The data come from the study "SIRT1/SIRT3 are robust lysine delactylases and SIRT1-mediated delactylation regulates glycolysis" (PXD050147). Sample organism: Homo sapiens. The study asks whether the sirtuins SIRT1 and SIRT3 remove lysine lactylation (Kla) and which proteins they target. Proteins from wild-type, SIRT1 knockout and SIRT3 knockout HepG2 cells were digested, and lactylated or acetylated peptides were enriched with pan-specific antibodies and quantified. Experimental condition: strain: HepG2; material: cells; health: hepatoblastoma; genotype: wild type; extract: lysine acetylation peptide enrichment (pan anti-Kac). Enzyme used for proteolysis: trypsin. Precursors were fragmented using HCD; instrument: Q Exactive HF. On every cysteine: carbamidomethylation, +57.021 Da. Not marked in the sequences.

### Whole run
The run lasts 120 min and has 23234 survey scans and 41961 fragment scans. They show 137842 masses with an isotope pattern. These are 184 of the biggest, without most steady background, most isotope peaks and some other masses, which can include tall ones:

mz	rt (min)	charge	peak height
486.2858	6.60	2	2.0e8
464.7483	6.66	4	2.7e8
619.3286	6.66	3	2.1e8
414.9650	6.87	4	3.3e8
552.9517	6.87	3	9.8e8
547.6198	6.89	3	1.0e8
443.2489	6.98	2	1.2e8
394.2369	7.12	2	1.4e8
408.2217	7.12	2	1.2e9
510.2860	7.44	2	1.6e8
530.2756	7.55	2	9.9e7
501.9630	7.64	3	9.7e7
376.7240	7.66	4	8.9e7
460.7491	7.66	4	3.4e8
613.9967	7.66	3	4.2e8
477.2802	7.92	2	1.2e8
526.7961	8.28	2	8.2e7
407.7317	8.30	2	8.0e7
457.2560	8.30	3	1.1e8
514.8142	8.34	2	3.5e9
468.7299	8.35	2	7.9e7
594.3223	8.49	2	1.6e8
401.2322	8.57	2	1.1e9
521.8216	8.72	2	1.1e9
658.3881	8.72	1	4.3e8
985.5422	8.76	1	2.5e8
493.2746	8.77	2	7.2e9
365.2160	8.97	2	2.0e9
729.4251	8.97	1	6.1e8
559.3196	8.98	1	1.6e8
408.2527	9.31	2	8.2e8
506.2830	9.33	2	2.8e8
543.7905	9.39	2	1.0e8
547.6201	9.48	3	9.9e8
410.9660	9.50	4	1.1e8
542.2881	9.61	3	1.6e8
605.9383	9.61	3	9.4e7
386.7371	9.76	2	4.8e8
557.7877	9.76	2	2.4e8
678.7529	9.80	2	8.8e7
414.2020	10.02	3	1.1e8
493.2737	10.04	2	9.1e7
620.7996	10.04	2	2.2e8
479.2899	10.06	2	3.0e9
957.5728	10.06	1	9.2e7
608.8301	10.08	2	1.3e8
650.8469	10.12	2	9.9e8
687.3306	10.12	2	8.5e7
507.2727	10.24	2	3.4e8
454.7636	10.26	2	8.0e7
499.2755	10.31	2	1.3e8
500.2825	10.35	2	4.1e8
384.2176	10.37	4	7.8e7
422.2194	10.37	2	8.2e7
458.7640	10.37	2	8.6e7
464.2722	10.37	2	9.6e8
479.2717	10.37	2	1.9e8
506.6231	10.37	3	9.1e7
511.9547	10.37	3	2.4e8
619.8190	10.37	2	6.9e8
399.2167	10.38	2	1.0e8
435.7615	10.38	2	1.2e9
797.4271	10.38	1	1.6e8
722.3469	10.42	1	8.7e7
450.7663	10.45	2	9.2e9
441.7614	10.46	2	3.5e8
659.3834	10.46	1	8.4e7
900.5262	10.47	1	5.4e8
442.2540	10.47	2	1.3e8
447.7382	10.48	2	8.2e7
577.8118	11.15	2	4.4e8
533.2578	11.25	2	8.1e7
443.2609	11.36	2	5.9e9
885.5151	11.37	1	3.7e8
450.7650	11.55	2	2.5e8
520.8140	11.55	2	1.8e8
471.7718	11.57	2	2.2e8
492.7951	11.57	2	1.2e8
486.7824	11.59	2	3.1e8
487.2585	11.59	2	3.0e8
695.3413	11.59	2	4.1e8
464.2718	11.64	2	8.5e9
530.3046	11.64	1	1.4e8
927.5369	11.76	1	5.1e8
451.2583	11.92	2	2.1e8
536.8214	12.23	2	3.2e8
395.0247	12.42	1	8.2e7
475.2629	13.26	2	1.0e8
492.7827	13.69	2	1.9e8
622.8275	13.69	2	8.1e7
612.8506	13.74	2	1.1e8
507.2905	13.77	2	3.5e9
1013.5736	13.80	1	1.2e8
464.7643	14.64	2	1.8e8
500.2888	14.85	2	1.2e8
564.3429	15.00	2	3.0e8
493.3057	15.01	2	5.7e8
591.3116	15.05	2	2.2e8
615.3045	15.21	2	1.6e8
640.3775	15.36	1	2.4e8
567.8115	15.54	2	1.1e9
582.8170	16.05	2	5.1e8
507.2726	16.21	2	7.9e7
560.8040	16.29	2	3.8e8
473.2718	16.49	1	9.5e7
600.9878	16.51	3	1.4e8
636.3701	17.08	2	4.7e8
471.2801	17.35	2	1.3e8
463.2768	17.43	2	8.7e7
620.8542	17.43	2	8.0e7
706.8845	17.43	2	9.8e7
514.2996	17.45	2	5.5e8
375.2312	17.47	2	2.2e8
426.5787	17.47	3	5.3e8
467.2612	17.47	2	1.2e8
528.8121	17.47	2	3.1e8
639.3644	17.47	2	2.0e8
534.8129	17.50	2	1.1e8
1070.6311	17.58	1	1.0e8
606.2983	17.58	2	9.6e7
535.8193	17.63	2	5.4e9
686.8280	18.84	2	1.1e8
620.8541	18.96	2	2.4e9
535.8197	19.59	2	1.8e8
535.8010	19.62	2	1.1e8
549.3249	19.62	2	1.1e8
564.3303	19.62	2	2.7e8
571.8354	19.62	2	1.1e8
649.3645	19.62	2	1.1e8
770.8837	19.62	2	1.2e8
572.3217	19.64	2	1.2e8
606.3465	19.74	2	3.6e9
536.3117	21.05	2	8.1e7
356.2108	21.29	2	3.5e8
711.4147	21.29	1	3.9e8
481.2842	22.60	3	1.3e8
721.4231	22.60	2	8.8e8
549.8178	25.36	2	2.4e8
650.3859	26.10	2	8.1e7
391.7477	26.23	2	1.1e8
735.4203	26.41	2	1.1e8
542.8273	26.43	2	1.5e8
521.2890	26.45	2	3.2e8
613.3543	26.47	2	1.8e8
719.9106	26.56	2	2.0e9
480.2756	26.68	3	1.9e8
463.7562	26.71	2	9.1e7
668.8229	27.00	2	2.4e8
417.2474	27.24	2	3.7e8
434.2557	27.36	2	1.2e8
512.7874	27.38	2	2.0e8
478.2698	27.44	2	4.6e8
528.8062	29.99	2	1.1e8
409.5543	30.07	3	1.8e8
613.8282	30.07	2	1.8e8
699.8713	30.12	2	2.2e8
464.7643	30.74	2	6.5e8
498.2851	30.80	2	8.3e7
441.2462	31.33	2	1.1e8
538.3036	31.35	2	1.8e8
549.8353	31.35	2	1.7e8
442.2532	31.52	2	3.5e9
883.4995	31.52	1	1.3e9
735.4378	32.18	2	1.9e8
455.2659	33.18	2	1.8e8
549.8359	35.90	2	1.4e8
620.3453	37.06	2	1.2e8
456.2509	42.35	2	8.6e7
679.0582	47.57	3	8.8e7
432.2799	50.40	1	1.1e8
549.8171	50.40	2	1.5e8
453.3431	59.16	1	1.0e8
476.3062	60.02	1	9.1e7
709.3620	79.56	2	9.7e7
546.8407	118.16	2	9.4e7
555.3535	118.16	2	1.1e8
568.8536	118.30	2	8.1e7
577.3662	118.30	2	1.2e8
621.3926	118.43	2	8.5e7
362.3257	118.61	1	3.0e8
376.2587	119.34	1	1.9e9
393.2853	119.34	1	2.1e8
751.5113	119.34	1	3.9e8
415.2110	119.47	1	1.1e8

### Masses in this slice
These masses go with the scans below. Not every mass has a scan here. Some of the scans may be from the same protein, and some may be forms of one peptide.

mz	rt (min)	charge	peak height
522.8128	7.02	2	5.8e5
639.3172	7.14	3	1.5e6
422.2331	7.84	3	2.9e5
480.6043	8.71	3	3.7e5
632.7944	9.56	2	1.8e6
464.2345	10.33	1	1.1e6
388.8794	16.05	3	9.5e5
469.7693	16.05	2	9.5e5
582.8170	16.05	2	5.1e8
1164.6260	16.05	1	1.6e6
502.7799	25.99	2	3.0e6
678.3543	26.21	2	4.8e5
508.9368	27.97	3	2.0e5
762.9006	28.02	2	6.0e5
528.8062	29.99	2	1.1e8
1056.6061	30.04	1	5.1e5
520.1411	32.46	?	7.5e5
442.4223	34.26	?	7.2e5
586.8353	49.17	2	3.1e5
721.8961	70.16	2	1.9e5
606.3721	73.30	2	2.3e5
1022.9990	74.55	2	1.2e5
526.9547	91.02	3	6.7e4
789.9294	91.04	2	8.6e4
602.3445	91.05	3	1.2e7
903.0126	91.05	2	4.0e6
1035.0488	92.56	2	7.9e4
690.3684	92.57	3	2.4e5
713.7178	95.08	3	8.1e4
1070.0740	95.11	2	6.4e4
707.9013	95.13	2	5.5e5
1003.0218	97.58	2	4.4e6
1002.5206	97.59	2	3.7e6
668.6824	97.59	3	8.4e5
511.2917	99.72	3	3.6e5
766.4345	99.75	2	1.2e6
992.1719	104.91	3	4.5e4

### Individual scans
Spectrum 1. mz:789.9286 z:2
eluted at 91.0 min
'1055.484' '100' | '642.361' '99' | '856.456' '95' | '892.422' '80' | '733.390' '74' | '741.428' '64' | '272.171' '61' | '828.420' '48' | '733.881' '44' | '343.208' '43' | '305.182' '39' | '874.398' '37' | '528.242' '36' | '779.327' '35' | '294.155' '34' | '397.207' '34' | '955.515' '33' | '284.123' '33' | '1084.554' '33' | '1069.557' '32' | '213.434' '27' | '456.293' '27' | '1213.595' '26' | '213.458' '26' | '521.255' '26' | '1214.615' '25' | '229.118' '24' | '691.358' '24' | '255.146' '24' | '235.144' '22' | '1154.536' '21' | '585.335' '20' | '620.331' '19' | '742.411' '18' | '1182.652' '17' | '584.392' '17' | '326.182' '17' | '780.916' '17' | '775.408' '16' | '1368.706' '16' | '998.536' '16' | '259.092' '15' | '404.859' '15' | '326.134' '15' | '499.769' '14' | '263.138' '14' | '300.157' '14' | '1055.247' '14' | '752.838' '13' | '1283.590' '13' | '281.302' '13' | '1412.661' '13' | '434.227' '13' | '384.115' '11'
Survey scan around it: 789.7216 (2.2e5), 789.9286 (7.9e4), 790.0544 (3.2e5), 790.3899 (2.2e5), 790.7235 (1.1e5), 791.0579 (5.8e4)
Proposed peptide: LPGELAK(+42.01)HAVSEGTK
Conf.: confident, 99%
Close rivals: n/a
Source protein: Histone H2B type 1-D (H2BC5, P58876) (or a close relative)
Fragment ions: internal-PGE = 284.123, internal-GEL = 300.157, y3 = 305.182, b4 = 397.207, y4 = 434.227, y9++ = 499.769, y5 = 521.255, y6 = 620.331, y7 = 691.358, y14++ = 733.390, parent-H2O++ = 780.916, y8 = 828.420, y9 = 998.536, y10 = 1069.557, y11 = 1182.652, y13 = 1368.706

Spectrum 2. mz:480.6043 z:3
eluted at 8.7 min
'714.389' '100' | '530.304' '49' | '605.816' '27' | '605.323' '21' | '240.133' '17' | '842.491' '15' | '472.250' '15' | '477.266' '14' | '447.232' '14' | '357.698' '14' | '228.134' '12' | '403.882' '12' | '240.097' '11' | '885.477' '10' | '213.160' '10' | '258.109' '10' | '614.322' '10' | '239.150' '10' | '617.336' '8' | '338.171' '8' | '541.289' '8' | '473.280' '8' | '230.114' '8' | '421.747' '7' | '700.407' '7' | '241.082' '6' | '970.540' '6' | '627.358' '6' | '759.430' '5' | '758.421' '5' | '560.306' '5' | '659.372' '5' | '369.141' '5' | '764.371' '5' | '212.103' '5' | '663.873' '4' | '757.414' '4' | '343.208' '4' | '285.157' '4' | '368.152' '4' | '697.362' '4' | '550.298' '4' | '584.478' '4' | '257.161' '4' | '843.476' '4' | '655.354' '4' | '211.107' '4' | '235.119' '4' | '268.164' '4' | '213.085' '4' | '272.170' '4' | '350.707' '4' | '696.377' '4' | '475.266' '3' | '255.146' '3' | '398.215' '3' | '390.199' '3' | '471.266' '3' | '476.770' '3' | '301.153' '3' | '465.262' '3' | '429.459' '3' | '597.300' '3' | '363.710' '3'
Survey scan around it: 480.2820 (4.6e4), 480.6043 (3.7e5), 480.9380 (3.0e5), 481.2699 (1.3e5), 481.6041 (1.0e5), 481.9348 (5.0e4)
Proposed peptide: LVQEQKPK(+42.01)GSQR
Conf.: confident, 99%
Close rivals: n/a
Source protein: Sister chromatid cohesion protein PDS5 homolog B (PDS5B, Q9NTI5)
Fragment ions: b2 = 213.160, internal-VQ = 228.134, internal-QE-CO = 230.114, internal-QE-H2O = 240.097, internal-QK = 257.161, internal-QE = 258.109, internal-PK(+42.01) = 268.164, y6++ = 357.698, b6++ = 363.710, y7++ = 421.747, y4 = 447.232, y8-H2O++ = 476.770, y8-NH3++ = 477.266, y9-H2O++ = 541.289, y9++ = 550.298, b10-H2O++ = 560.306, y10-H2O++ = 605.323, y10-NH3++ = 605.816, y10++ = 614.322, y5 = 617.336, y11-NH3++ = 655.354, y6-H2O = 696.377, y6-NH3 = 697.362, y6 = 714.389, y7 = 842.491, y8 = 970.540

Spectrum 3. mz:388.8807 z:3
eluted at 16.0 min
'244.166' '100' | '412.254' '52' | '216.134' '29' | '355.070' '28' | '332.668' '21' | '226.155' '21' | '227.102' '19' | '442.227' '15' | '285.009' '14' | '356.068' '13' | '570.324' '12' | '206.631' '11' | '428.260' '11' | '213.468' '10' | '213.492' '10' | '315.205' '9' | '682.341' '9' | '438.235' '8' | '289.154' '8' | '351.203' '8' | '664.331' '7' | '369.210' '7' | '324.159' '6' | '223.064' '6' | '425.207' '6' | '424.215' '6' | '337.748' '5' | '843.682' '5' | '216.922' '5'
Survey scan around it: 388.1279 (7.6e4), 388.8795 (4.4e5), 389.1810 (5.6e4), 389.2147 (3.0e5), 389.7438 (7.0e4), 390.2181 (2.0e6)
Proposed peptide: PEPTK(+42.01)SAPAPK
Conf.: confident, 99%
Close rivals: n/a
Source protein: Histone H2B type 1-D (H2BC5, P58876)
Fragment ions: y4++ = 206.631, y2-H2O = 226.155, b2 = 227.102, y2 = 244.166, b5-H2O++ = 289.154, y3 = 315.205, b3 = 324.159, b6-H2O++ = 332.668, y4 = 412.254, b4 = 425.207, y6 = 570.324, b6-H2O = 664.331, b6 = 682.341

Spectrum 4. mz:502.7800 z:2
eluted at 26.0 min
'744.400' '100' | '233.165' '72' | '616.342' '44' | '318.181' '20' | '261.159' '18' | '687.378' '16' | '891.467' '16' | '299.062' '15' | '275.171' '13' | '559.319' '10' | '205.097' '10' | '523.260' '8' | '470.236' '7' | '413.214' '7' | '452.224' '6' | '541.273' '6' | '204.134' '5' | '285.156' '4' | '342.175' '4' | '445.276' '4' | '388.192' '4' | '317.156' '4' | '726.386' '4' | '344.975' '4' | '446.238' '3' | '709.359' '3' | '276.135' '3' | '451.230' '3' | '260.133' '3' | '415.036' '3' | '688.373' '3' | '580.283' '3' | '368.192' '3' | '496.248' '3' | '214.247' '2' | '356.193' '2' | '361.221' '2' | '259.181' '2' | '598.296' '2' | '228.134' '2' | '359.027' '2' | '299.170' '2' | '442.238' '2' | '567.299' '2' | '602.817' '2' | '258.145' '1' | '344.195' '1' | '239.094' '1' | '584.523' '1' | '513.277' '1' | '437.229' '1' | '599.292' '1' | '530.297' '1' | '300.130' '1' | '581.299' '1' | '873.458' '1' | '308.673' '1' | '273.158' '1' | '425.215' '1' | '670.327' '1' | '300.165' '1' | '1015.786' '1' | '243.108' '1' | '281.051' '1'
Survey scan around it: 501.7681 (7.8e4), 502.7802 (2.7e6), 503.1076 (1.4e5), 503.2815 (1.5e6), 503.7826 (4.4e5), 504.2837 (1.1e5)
Proposed peptide: LFGAGGGK(+42.01)AGK
Conf.: confident, 99%
Close rivals: n/a
Source protein: Charged multivesicular body protein 4b (CHMP4B, Q9H444)
Fragment ions: y2 = 204.134, internal-FG = 205.097, internal-GK(+42.01) = 228.134, a2 = 233.165, internal-GAGG = 243.108, y3-NH3 = 258.145, b2 = 261.159, y3 = 275.171, internal-FGA = 276.135, internal-GGK(+42.01) = 285.156, internal-GK(+42.01)A = 299.170, y7++ = 308.673, b3 = 318.181, internal-GGGK(+42.01) = 342.175, y8++ = 344.195, internal-GGK(+42.01)A = 356.193, y4 = 445.276, b5 = 446.238, y6 = 559.319, y7 = 616.342, y8 = 687.378, y9 = 744.400, y10 = 891.467

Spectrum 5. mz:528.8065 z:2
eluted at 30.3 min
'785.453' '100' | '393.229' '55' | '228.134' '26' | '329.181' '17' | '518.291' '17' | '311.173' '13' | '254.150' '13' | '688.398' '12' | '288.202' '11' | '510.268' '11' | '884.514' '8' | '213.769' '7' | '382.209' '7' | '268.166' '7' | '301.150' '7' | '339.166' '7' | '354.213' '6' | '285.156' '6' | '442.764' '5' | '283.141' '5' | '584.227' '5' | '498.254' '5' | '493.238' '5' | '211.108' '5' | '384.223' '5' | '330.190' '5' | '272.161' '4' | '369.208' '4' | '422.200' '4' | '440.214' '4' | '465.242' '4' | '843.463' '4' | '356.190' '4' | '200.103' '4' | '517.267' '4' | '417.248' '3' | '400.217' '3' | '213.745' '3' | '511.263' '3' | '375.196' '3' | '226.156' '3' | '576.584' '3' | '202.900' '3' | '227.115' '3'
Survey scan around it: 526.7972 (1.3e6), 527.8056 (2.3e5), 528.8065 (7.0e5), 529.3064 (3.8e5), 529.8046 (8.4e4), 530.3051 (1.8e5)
Proposed peptide: ATVPK(+42.01)TEIR
Conf.: confident, 99%
Close rivals: n/a
Source protein: Small ribosomal subunit protein eS24 (RPS24, P62847)
Fragment ions: b3-H2O = 254.150, internal-PK(+42.01) = 268.166, b3 = 272.161, y2 = 288.202, b4 = 369.208, y6-H2O++ = 384.223, y6++ = 393.229, y3-NH3 = 400.217, y3 = 417.248, y7++ = 442.764, internal-PK(+42.01)TE = 498.254, y4 = 518.291, y5 = 688.398, y6 = 785.453, y7 = 884.514

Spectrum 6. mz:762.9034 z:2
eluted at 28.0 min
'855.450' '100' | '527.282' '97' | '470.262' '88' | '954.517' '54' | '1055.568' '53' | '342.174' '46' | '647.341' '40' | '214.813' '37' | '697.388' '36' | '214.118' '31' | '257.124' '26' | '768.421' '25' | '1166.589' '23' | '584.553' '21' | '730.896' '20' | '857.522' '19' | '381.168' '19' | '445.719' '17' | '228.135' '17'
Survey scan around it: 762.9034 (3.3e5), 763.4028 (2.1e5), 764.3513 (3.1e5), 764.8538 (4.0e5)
Proposed peptide: NVQQTVSAK(+42.01)GPPEK
Conf.: confident, 99%
Close rivals: n/a
Source protein: Mediator of RNA polymerase II transcription subunit 6 (MED6, O75586)
Fragment ions: b2 = 214.118, internal-VQ = 228.135, internal-QQ = 257.124, b3 = 342.174, y4 = 470.262, y5 = 527.282, y12-H2O++ = 647.341, y6 = 697.388, y7 = 768.421, y8 = 855.450, y9 = 954.517, b10 = 1055.568, y11-NH3 = 1166.589

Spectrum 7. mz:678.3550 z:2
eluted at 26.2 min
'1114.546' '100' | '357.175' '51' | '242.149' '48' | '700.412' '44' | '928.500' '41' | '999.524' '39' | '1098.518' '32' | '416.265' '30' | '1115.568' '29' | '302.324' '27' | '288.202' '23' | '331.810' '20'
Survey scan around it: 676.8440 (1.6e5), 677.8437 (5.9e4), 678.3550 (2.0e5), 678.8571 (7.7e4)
Proposed peptide: AK(+42.01)DANNGNLQLR
Conf.: probable, 95%
Close rivals: n/a
Source protein: Lupus La protein (SSB, P05455)
Fragment ions: b2 = 242.149, y2 = 288.202, b3 = 357.175, y3 = 416.265, y6 = 700.412, y8 = 928.500, y9 = 999.524, y10 = 1114.546

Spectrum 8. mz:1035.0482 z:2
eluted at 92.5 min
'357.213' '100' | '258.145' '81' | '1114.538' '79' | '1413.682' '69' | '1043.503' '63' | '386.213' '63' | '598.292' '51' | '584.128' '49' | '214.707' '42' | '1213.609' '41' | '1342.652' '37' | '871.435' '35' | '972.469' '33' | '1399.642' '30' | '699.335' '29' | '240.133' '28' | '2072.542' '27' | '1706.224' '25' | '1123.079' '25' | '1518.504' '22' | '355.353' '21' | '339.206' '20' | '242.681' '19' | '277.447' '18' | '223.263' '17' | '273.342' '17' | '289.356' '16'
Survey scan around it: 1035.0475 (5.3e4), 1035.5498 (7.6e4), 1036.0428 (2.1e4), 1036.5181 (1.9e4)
Proposed peptide: SK(+42.01)VLSVAEVAATTATPDGGPR
Conf.: confident, 98%
Close rivals: n/a
Source protein: N-alpha-acetyltransferase 30 (NAA30, Q147X3)
Fragment ions: b2-H2O = 240.133, b2 = 258.145, b3-H2O = 339.206, b3 = 357.213, y4 = 386.213, y6 = 598.292, y7 = 699.335, y9 = 871.435, y10 = 972.469, y11 = 1043.503, y12 = 1114.538, y13 = 1213.609, y14 = 1342.652, y15 = 1413.682

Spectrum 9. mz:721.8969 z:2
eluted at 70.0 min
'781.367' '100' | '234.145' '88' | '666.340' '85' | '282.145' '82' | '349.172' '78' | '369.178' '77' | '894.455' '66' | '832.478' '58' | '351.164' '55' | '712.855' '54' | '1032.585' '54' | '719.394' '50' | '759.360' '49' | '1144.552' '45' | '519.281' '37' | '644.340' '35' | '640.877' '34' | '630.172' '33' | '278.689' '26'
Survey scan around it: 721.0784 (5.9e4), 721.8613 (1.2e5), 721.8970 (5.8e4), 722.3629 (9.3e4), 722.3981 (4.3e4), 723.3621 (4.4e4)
Proposed peptide: AGPNASIISLK(+42.01)SDK
Conf.: probable, 85%
Close rivals: n/a
Source protein: RNA cytidine acetyltransferase (NAT10, Q9H0A0)
Fragment ions: y3 = 349.172, y4 = 519.281, y6 = 719.394, y7 = 832.478, y9 = 1032.585

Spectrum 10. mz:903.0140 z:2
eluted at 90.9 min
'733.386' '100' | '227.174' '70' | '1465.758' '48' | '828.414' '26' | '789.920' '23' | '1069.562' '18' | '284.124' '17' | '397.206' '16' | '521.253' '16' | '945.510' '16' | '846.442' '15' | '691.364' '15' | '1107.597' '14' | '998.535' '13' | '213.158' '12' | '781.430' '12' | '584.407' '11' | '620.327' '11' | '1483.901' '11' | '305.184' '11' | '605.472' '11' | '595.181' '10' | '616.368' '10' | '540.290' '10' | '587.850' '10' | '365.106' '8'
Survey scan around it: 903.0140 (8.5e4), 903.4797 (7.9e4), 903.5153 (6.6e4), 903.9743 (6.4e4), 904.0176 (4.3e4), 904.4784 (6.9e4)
Compared with scan 1, the neutral mass is about 226.17 Da heavier. The two peak together, so the shorter may have broken off the longer in the ion source. Recurring here: scan 1's y3, y5, y6, y7, y8, y9, y10 and y14++.
Proposed peptide: LLLPGELAK(+42.01)HAVSEGTK
Conf.: confident, 99%
Close rivals: n/a
Source protein: Histone H2B type 1-D (H2BC5, P58876) (or a close relative)
Fragment ions: b2 = 227.174, internal-PGE = 284.124, y3 = 305.184, internal-LPGE = 397.206, y5 = 521.253, y6 = 620.327, y7 = 691.364, y14++ = 733.386, y15-NH3++ = 781.430, y15++ = 789.920, y8 = 828.414, y9 = 998.535, y10 = 1069.562, y14 = 1465.758

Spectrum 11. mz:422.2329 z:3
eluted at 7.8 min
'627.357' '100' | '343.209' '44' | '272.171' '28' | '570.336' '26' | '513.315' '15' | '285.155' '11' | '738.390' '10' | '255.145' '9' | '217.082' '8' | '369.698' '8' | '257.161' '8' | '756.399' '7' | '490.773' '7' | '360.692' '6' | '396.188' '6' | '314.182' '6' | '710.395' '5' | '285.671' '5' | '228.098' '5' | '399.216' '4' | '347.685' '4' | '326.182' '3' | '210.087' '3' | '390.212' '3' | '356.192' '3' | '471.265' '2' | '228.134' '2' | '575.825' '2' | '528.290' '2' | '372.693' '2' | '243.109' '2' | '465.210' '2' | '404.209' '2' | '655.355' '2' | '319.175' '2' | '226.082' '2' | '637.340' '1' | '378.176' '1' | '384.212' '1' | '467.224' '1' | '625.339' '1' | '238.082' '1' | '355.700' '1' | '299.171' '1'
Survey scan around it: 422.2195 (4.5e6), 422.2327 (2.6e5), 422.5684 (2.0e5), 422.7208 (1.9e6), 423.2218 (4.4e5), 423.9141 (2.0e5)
Proposed peptide: not identified

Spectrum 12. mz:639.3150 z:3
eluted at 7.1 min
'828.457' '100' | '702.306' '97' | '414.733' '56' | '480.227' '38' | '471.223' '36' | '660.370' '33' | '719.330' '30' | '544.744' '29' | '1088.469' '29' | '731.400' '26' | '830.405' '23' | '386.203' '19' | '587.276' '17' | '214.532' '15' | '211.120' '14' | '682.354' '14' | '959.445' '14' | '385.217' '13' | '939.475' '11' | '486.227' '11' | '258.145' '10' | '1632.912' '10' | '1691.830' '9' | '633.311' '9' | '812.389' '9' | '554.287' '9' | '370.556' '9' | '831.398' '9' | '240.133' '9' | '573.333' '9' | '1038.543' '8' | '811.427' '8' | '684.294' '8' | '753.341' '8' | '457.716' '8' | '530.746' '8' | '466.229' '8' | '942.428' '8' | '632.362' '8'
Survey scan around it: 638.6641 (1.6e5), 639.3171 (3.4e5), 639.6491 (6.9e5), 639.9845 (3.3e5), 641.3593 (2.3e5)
Proposed peptide: AREETDKEEPASK(+42.01)QQK
Conf.: confident, 99%
Close rivals: n/a
Source protein: Lupus La protein (SSB, P05455)
Fragment ions: b2-NH3 = 211.120, y2-NH3 = 258.145, y3-H2O = 385.217, y3-NH3 = 386.203, y7++ = 414.733, b8-H2O++ = 471.223, b8++ = 480.227, b4 = 486.227, b9++ = 544.744, y4 = 573.333, b5 = 587.276, parent-H2O+++ = 633.311, y5 = 660.370, internal-PASK(+42.01)QQ = 682.354, b6-H2O = 684.294, b6 = 702.306, y6 = 731.400, y7-NH3 = 811.427, b7-H2O = 812.389, y7 = 828.457, b7 = 830.405, y8-H2O = 939.475, b8-NH3 = 942.428, b8 = 959.445, b9 = 1088.469

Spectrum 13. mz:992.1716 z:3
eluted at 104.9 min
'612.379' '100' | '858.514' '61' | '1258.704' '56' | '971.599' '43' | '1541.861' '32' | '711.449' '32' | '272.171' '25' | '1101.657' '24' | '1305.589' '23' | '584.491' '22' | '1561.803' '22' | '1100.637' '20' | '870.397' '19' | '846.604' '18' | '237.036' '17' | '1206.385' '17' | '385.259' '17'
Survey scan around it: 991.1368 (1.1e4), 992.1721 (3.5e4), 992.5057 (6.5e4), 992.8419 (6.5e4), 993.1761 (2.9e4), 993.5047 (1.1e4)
Proposed peptide: YGGPPPDSVYSGQQPSVGTEIFVGK(+42.01)IPR
Conf.: probable, 90%
Close rivals: n/a
Source protein: Heterogeneous nuclear ribonucleoprotein Q (SYNCRIP, O60506)
Fragment ions: y2 = 272.171, y3 = 385.259, y5 = 612.379, y6 = 711.449, y7 = 858.514, b9 = 870.397, y8 = 971.599, y9 = 1100.637, y11 = 1258.704, y14 = 1541.861

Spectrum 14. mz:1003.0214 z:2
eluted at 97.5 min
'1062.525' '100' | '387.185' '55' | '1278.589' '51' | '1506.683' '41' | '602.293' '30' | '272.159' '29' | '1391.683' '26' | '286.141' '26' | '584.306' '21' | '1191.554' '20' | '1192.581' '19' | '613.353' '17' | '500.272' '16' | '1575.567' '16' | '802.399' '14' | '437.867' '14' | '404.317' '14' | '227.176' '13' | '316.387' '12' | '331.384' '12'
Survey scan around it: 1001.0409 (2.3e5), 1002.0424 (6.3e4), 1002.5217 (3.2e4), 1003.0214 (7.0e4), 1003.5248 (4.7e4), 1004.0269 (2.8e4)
Proposed peptide: LITK(+42.01)DLSEPYSIYTYR with an M+1 precursor
Conf.: confident, 99%
Close rivals: n/a
Source protein: N-alpha-acetyltransferase 30 (NAA30, Q147X3)
Fragment ions: b2 = 227.176, internal-TK(+42.01) = 272.159, internal-K(+42.01)D = 286.141, internal-TK(+42.01)D = 387.185, internal-ITK(+42.01)D = 500.272, y4 = 602.293, b5 = 613.353, y6 = 802.399, y8 = 1062.525, y9 = 1191.554, y10 = 1278.589, y11 = 1391.683, y12 = 1506.683

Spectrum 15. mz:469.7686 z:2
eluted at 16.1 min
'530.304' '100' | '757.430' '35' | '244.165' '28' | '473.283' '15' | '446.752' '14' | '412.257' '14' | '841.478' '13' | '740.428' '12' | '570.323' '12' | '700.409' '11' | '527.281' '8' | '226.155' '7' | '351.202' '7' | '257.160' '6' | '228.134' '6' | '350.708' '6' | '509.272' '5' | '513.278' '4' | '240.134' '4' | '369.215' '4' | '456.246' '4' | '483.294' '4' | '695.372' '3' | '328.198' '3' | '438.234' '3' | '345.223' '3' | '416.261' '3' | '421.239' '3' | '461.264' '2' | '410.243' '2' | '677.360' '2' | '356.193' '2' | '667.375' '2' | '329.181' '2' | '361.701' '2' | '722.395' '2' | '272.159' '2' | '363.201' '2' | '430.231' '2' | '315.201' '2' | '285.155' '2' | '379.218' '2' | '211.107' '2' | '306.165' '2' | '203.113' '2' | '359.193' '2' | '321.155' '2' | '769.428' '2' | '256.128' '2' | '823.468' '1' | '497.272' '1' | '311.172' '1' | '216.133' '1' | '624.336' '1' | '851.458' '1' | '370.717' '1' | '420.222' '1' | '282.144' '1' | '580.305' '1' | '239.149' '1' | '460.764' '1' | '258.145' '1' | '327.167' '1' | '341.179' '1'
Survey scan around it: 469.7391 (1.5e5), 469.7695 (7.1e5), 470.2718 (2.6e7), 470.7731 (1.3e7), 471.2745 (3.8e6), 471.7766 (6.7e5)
Against scan 3, this peptide measures about 226.10 Da lighter. The two peak together, so the shorter may have broken off the longer in the ion source. Shared peaks include that scan's y2, y3, y4 and y6. Moved by the same mass: that scan's b6 to 456.246 (b4 here).
Proposed peptide: PTK(+42.01)SAPAPK
Conf.: confident, 99%
Close rivals: n/a
Source protein: Histone H2B type 1-D (H2BC5, P58876)
Fragment ions: y2-H2O = 226.155, internal-APA = 240.134, y2 = 244.165, internal-SAP = 256.128, internal-K(+42.01)SA-H2O = 311.172, y3 = 315.201, internal-SAPA = 327.167, internal-K(+42.01)SA = 329.181, internal-TK(+42.01)S-H2O = 341.179, b3-H2O = 351.202, internal-TK(+42.01)S = 359.193, b3 = 369.215, y7++ = 370.717, y4 = 412.257, y8++ = 421.239, internal-TK(+42.01)SA = 430.231, b4-H2O = 438.234, b4 = 456.246, parent-H2O++ = 460.764, y5 = 483.294, b5-H2O = 509.272, b5 = 527.281, y6 = 570.323, b6 = 624.336, a7 = 667.375, b7-H2O = 677.360, b7 = 695.372, y7 = 740.428, y8-H2O = 823.468, y8 = 841.478

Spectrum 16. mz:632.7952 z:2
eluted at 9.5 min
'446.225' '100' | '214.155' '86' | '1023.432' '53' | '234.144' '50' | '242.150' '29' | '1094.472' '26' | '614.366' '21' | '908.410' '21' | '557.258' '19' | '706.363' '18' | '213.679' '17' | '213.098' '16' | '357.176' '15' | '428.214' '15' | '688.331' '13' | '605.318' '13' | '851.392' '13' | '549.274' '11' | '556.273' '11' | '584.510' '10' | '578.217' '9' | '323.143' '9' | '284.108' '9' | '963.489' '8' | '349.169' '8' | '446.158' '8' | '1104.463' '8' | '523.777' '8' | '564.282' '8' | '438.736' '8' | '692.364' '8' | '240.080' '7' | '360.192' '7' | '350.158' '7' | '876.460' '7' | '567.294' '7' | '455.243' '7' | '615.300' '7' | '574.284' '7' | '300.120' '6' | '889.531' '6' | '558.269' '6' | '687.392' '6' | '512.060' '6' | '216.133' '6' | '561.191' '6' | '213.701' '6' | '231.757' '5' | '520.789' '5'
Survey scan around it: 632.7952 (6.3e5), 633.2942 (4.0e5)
Proposed peptide: K(+42.01)ADGYNQPDSK
Conf.: confident, 98%
Close rivals: n/a
Source protein: Heterogeneous nuclear ribonucleoprotein Q (SYNCRIP, O60506) (or a close relative)
Fragment ions: a2 = 214.155, y2-H2O = 216.133, y2 = 234.144, b2 = 242.150, internal-PDS = 300.120, y3 = 349.169, b3 = 357.176, y4-H2O = 428.214, y4 = 446.225, y5-H2O = 556.273, y5-NH3 = 557.258, y5 = 574.284, y6 = 688.331, y7 = 851.392, y8 = 908.410, y9 = 1023.432, y10 = 1094.472

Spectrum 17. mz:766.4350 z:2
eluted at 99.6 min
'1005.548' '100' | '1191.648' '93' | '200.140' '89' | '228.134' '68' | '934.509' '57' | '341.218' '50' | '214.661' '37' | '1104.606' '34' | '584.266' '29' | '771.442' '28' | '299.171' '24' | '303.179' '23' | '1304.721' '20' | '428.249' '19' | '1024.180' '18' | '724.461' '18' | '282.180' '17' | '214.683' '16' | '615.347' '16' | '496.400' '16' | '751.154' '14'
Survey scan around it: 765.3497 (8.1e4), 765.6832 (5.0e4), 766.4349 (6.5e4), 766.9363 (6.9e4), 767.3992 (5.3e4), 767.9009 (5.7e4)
Proposed peptide: NLLSVAYK(+42.01)NVVGGR
Conf.: probable, 90%
Close rivals: n/a
Source protein: 14-3-3 protein theta (YWHAQ, P27348)
Fragment ions: a2 = 200.140, b2 = 228.134, b3 = 341.218, b4 = 428.249, y7 = 771.442, y8 = 934.509, y9 = 1005.548, y10 = 1104.606, y11 = 1191.648, y12 = 1304.721

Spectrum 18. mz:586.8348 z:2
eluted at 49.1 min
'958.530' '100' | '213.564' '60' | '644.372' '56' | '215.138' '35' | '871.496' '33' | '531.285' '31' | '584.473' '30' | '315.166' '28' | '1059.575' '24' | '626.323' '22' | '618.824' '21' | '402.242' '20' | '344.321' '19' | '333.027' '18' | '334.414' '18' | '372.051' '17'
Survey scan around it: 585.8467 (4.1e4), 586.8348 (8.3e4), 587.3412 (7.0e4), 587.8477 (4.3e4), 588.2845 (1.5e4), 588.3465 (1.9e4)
Proposed peptide: LTSGK(+42.01)LENLR
Conf.: confident, 99%
Close rivals: n/a
Source protein: Probable ATP-dependent RNA helicase DDX52 (DDX52, Q9Y2R4)
Fragment ions: b2 = 215.138, internal-SGK(+42.01) = 315.166, y3 = 402.242, y4 = 531.285, y5 = 644.372, y7 = 871.496, y8 = 958.530, y9 = 1059.575

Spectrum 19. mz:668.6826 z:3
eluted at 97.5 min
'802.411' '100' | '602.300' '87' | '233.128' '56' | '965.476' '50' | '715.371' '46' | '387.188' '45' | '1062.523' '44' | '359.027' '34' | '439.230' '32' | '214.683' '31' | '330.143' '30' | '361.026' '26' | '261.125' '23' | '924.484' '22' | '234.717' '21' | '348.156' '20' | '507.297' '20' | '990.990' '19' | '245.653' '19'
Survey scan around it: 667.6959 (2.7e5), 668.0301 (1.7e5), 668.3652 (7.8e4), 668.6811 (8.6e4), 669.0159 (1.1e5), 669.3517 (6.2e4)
Proposed peptide: LITK(+42.01)DLSEPYSIYTYR
Conf.: probable, 85%
Close rivals: n/a
Source protein: N-alpha-acetyltransferase 30 (NAA30, Q147X3)
Fragment ions: internal-PY-CO = 233.128, internal-PY = 261.125, internal-PYS-H2O = 330.143, internal-PYS = 348.156, internal-TK(+42.01)D = 387.188, y3 = 439.230, y4 = 602.300, y5 = 715.371, y6 = 802.411, y7 = 965.476, y8 = 1062.523

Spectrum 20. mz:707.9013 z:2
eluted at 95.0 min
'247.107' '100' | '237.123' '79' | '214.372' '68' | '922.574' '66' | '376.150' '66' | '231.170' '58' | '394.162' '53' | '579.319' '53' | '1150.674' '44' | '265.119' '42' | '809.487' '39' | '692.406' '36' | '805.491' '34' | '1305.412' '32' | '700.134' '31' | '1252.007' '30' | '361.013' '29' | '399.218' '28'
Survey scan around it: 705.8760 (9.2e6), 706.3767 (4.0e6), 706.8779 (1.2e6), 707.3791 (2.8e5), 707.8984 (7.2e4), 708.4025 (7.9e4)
Proposed peptide: YTEVLK(+42.01)THGLLV
Conf.: probable, 90%
Close rivals: n/a
Source protein: Large ribosomal subunit protein uL13 (RPL13A, P40429)
Fragment ions: y2 = 231.170, a2 = 237.123, b2-H2O = 247.107, b2 = 265.119, b3-H2O = 376.150, b3 = 394.162, y7 = 809.487, y8 = 922.574, y10 = 1150.674

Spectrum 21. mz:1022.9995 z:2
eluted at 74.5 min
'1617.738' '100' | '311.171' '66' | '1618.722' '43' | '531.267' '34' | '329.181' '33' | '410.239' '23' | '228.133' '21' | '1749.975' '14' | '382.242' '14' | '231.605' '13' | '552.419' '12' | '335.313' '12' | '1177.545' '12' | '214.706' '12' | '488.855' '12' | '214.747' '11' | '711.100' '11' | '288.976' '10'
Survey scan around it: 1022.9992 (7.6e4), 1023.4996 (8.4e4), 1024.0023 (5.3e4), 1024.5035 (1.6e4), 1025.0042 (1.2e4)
Proposed peptide: GK(+42.01)TVPIDDSSETLEPVCR
Conf.: probable, 85%
Close rivals: n/a
Source protein: Ubiquitin carboxyl-terminal hydrolase 16 (USP16, Q9Y5T5)
Fragment ions: b2 = 228.133, b3-H2O = 311.171, b3 = 329.181, b4-H2O = 410.239, y4 = 531.267, y10 = 1177.545, y14 = 1617.738

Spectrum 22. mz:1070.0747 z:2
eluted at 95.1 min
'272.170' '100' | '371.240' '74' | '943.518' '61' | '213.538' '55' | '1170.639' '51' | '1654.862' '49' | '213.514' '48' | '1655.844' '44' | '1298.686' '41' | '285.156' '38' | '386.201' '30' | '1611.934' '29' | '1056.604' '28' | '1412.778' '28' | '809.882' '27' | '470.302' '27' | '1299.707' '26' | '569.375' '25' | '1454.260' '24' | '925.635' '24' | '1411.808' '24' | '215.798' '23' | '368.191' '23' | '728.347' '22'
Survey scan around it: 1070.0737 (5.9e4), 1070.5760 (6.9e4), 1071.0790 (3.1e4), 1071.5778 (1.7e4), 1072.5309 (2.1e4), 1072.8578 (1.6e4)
Proposed peptide: GGK(+42.01)TVNELQNLSSAEVVVPR
Conf.: confident, 98%
Close rivals: n/a
Source protein: Insulin-like growth factor 2 mRNA-binding protein 3 (IGF2BP3, O00425)
Fragment ions: y2 = 272.170, b3 = 285.156, b4-H2O = 368.191, y3 = 371.240, b4 = 386.201, y4 = 470.302, y5 = 569.375, b7 = 728.347, y9 = 943.518, y10 = 1056.604, y11 = 1170.639, y12 = 1298.686, y13 = 1411.808, y15 = 1654.862

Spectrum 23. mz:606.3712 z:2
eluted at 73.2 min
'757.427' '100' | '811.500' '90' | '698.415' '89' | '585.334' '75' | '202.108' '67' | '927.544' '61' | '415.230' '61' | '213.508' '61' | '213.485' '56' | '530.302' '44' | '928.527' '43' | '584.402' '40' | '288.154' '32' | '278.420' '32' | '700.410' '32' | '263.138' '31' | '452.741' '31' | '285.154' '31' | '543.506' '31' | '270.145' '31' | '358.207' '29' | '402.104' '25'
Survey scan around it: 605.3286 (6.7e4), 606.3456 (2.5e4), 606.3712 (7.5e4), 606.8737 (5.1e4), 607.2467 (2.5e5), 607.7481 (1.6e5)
Proposed peptide: SVTLLIK(+42.01)GPNK
Conf.: confident, 99%
Close rivals: n/a
Source protein: T-complex protein 1 subunit zeta (CCT6A, P40227)
Fragment ions: b3-H2O = 270.145, b3 = 288.154, y3 = 358.207, y4 = 415.230, y5 = 585.334, y6 = 698.415, y7 = 811.500

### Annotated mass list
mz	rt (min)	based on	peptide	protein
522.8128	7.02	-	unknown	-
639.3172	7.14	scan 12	AREETDKEEPASK(+42.01)QQK	SSB
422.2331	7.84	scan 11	unknown	-
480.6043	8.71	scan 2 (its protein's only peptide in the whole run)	LVQEQKPK(+42.01)GSQR	PDS5B (rests on one peptide)
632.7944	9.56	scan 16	K(+42.01)ADGYNQPDSK	SYNCRIP (or a close relative)
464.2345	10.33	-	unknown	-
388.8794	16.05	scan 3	PEPTK(+42.01)SAPAPK	H2BC5
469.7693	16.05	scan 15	PTK(+42.01)SAPAPK	H2BC5
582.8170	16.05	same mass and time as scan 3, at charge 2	PEPTK(+42.01)SAPAPK	H2BC5
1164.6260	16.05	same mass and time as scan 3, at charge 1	PEPTK(+42.01)SAPAPK	H2BC5
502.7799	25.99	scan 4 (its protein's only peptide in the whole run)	LFGAGGGK(+42.01)AGK	CHMP4B (rests on one peptide)
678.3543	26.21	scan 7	AK(+42.01)DANNGNLQLR	SSB
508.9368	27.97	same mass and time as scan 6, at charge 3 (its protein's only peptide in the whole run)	NVQQTVSAK(+42.01)GPPEK	MED6 (rests on one peptide)
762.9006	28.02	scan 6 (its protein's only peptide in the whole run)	NVQQTVSAK(+42.01)GPPEK	MED6 (rests on one peptide)
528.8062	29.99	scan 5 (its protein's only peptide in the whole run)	ATVPK(+42.01)TEIR	RPS24 (rests on one peptide)
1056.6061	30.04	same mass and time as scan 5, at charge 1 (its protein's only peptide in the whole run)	ATVPK(+42.01)TEIR	RPS24 (rests on one peptide)
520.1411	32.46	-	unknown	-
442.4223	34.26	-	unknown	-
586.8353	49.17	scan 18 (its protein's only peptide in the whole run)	LTSGK(+42.01)LENLR	DDX52 (rests on one peptide)
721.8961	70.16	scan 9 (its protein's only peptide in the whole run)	AGPNASIISLK(+42.01)SDK	NAT10 (rests on one peptide)
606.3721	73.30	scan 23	SVTLLIK(+42.01)GPNK	CCT6A
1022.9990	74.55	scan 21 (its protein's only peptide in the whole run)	GK(+42.01)TVPIDDSSETLEPVCR	USP16 (rests on one peptide)
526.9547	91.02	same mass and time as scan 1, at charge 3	LPGELAK(+42.01)HAVSEGTK	H2BC5 (or a close relative)
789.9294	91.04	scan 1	LPGELAK(+42.01)HAVSEGTK	H2BC5 (or a close relative)
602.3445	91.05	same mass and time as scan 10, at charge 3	LLLPGELAK(+42.01)HAVSEGTK	H2BC5 (or a close relative)
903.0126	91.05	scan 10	LLLPGELAK(+42.01)HAVSEGTK	H2BC5 (or a close relative)
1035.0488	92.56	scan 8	SK(+42.01)VLSVAEVAATTATPDGGPR	NAA30
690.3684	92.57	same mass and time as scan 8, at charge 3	SK(+42.01)VLSVAEVAATTATPDGGPR	NAA30
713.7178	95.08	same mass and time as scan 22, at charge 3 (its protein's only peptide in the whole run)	GGK(+42.01)TVNELQNLSSAEVVVPR	IGF2BP3 (rests on one peptide)
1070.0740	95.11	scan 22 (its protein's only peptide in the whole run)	GGK(+42.01)TVNELQNLSSAEVVVPR	IGF2BP3 (rests on one peptide)
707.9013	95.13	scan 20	YTEVLK(+42.01)THGLLV	RPL13A
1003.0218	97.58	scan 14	LITK(+42.01)DLSEPYSIYTYR with an M+1 precursor	NAA30
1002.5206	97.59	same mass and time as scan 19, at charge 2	LITK(+42.01)DLSEPYSIYTYR	NAA30
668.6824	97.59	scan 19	LITK(+42.01)DLSEPYSIYTYR	NAA30
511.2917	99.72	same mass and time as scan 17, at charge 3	NLLSVAYK(+42.01)NVVGGR	YWHAQ
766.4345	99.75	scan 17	NLLSVAYK(+42.01)NVVGGR	YWHAQ
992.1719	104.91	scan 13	YGGPPPDSVYSGQQPSVGTEIFVGK(+42.01)IPR	SYNCRIP

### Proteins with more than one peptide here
- Scans 1, 3, 10 and 15: 4 peptides of Histone H2B type 1-D (H2BC5, P58876). These scans cover residues 2-12 and 101-117 of its 126 residues. 2 of the peptides could also come from a close relative.
- Scans 7 and 12: 2 peptides of Lupus La protein (SSB, P05455). These scans cover residues 286-297 and 385-400 of its 408 residues.
- Scans 8, 14 and 19: 2 peptides of N-alpha-acetyltransferase 30 (NAA30, Q147X3). These scans cover residues 103-123 and 230-245 of its 362 residues.
- Scans 13 and 16: 2 peptides of Heterogeneous nuclear ribonucleoprotein Q (SYNCRIP, O60506). These scans cover residues 144-171 and 566-576 of its 623 residues. 1 of the peptides could also come from a close relative.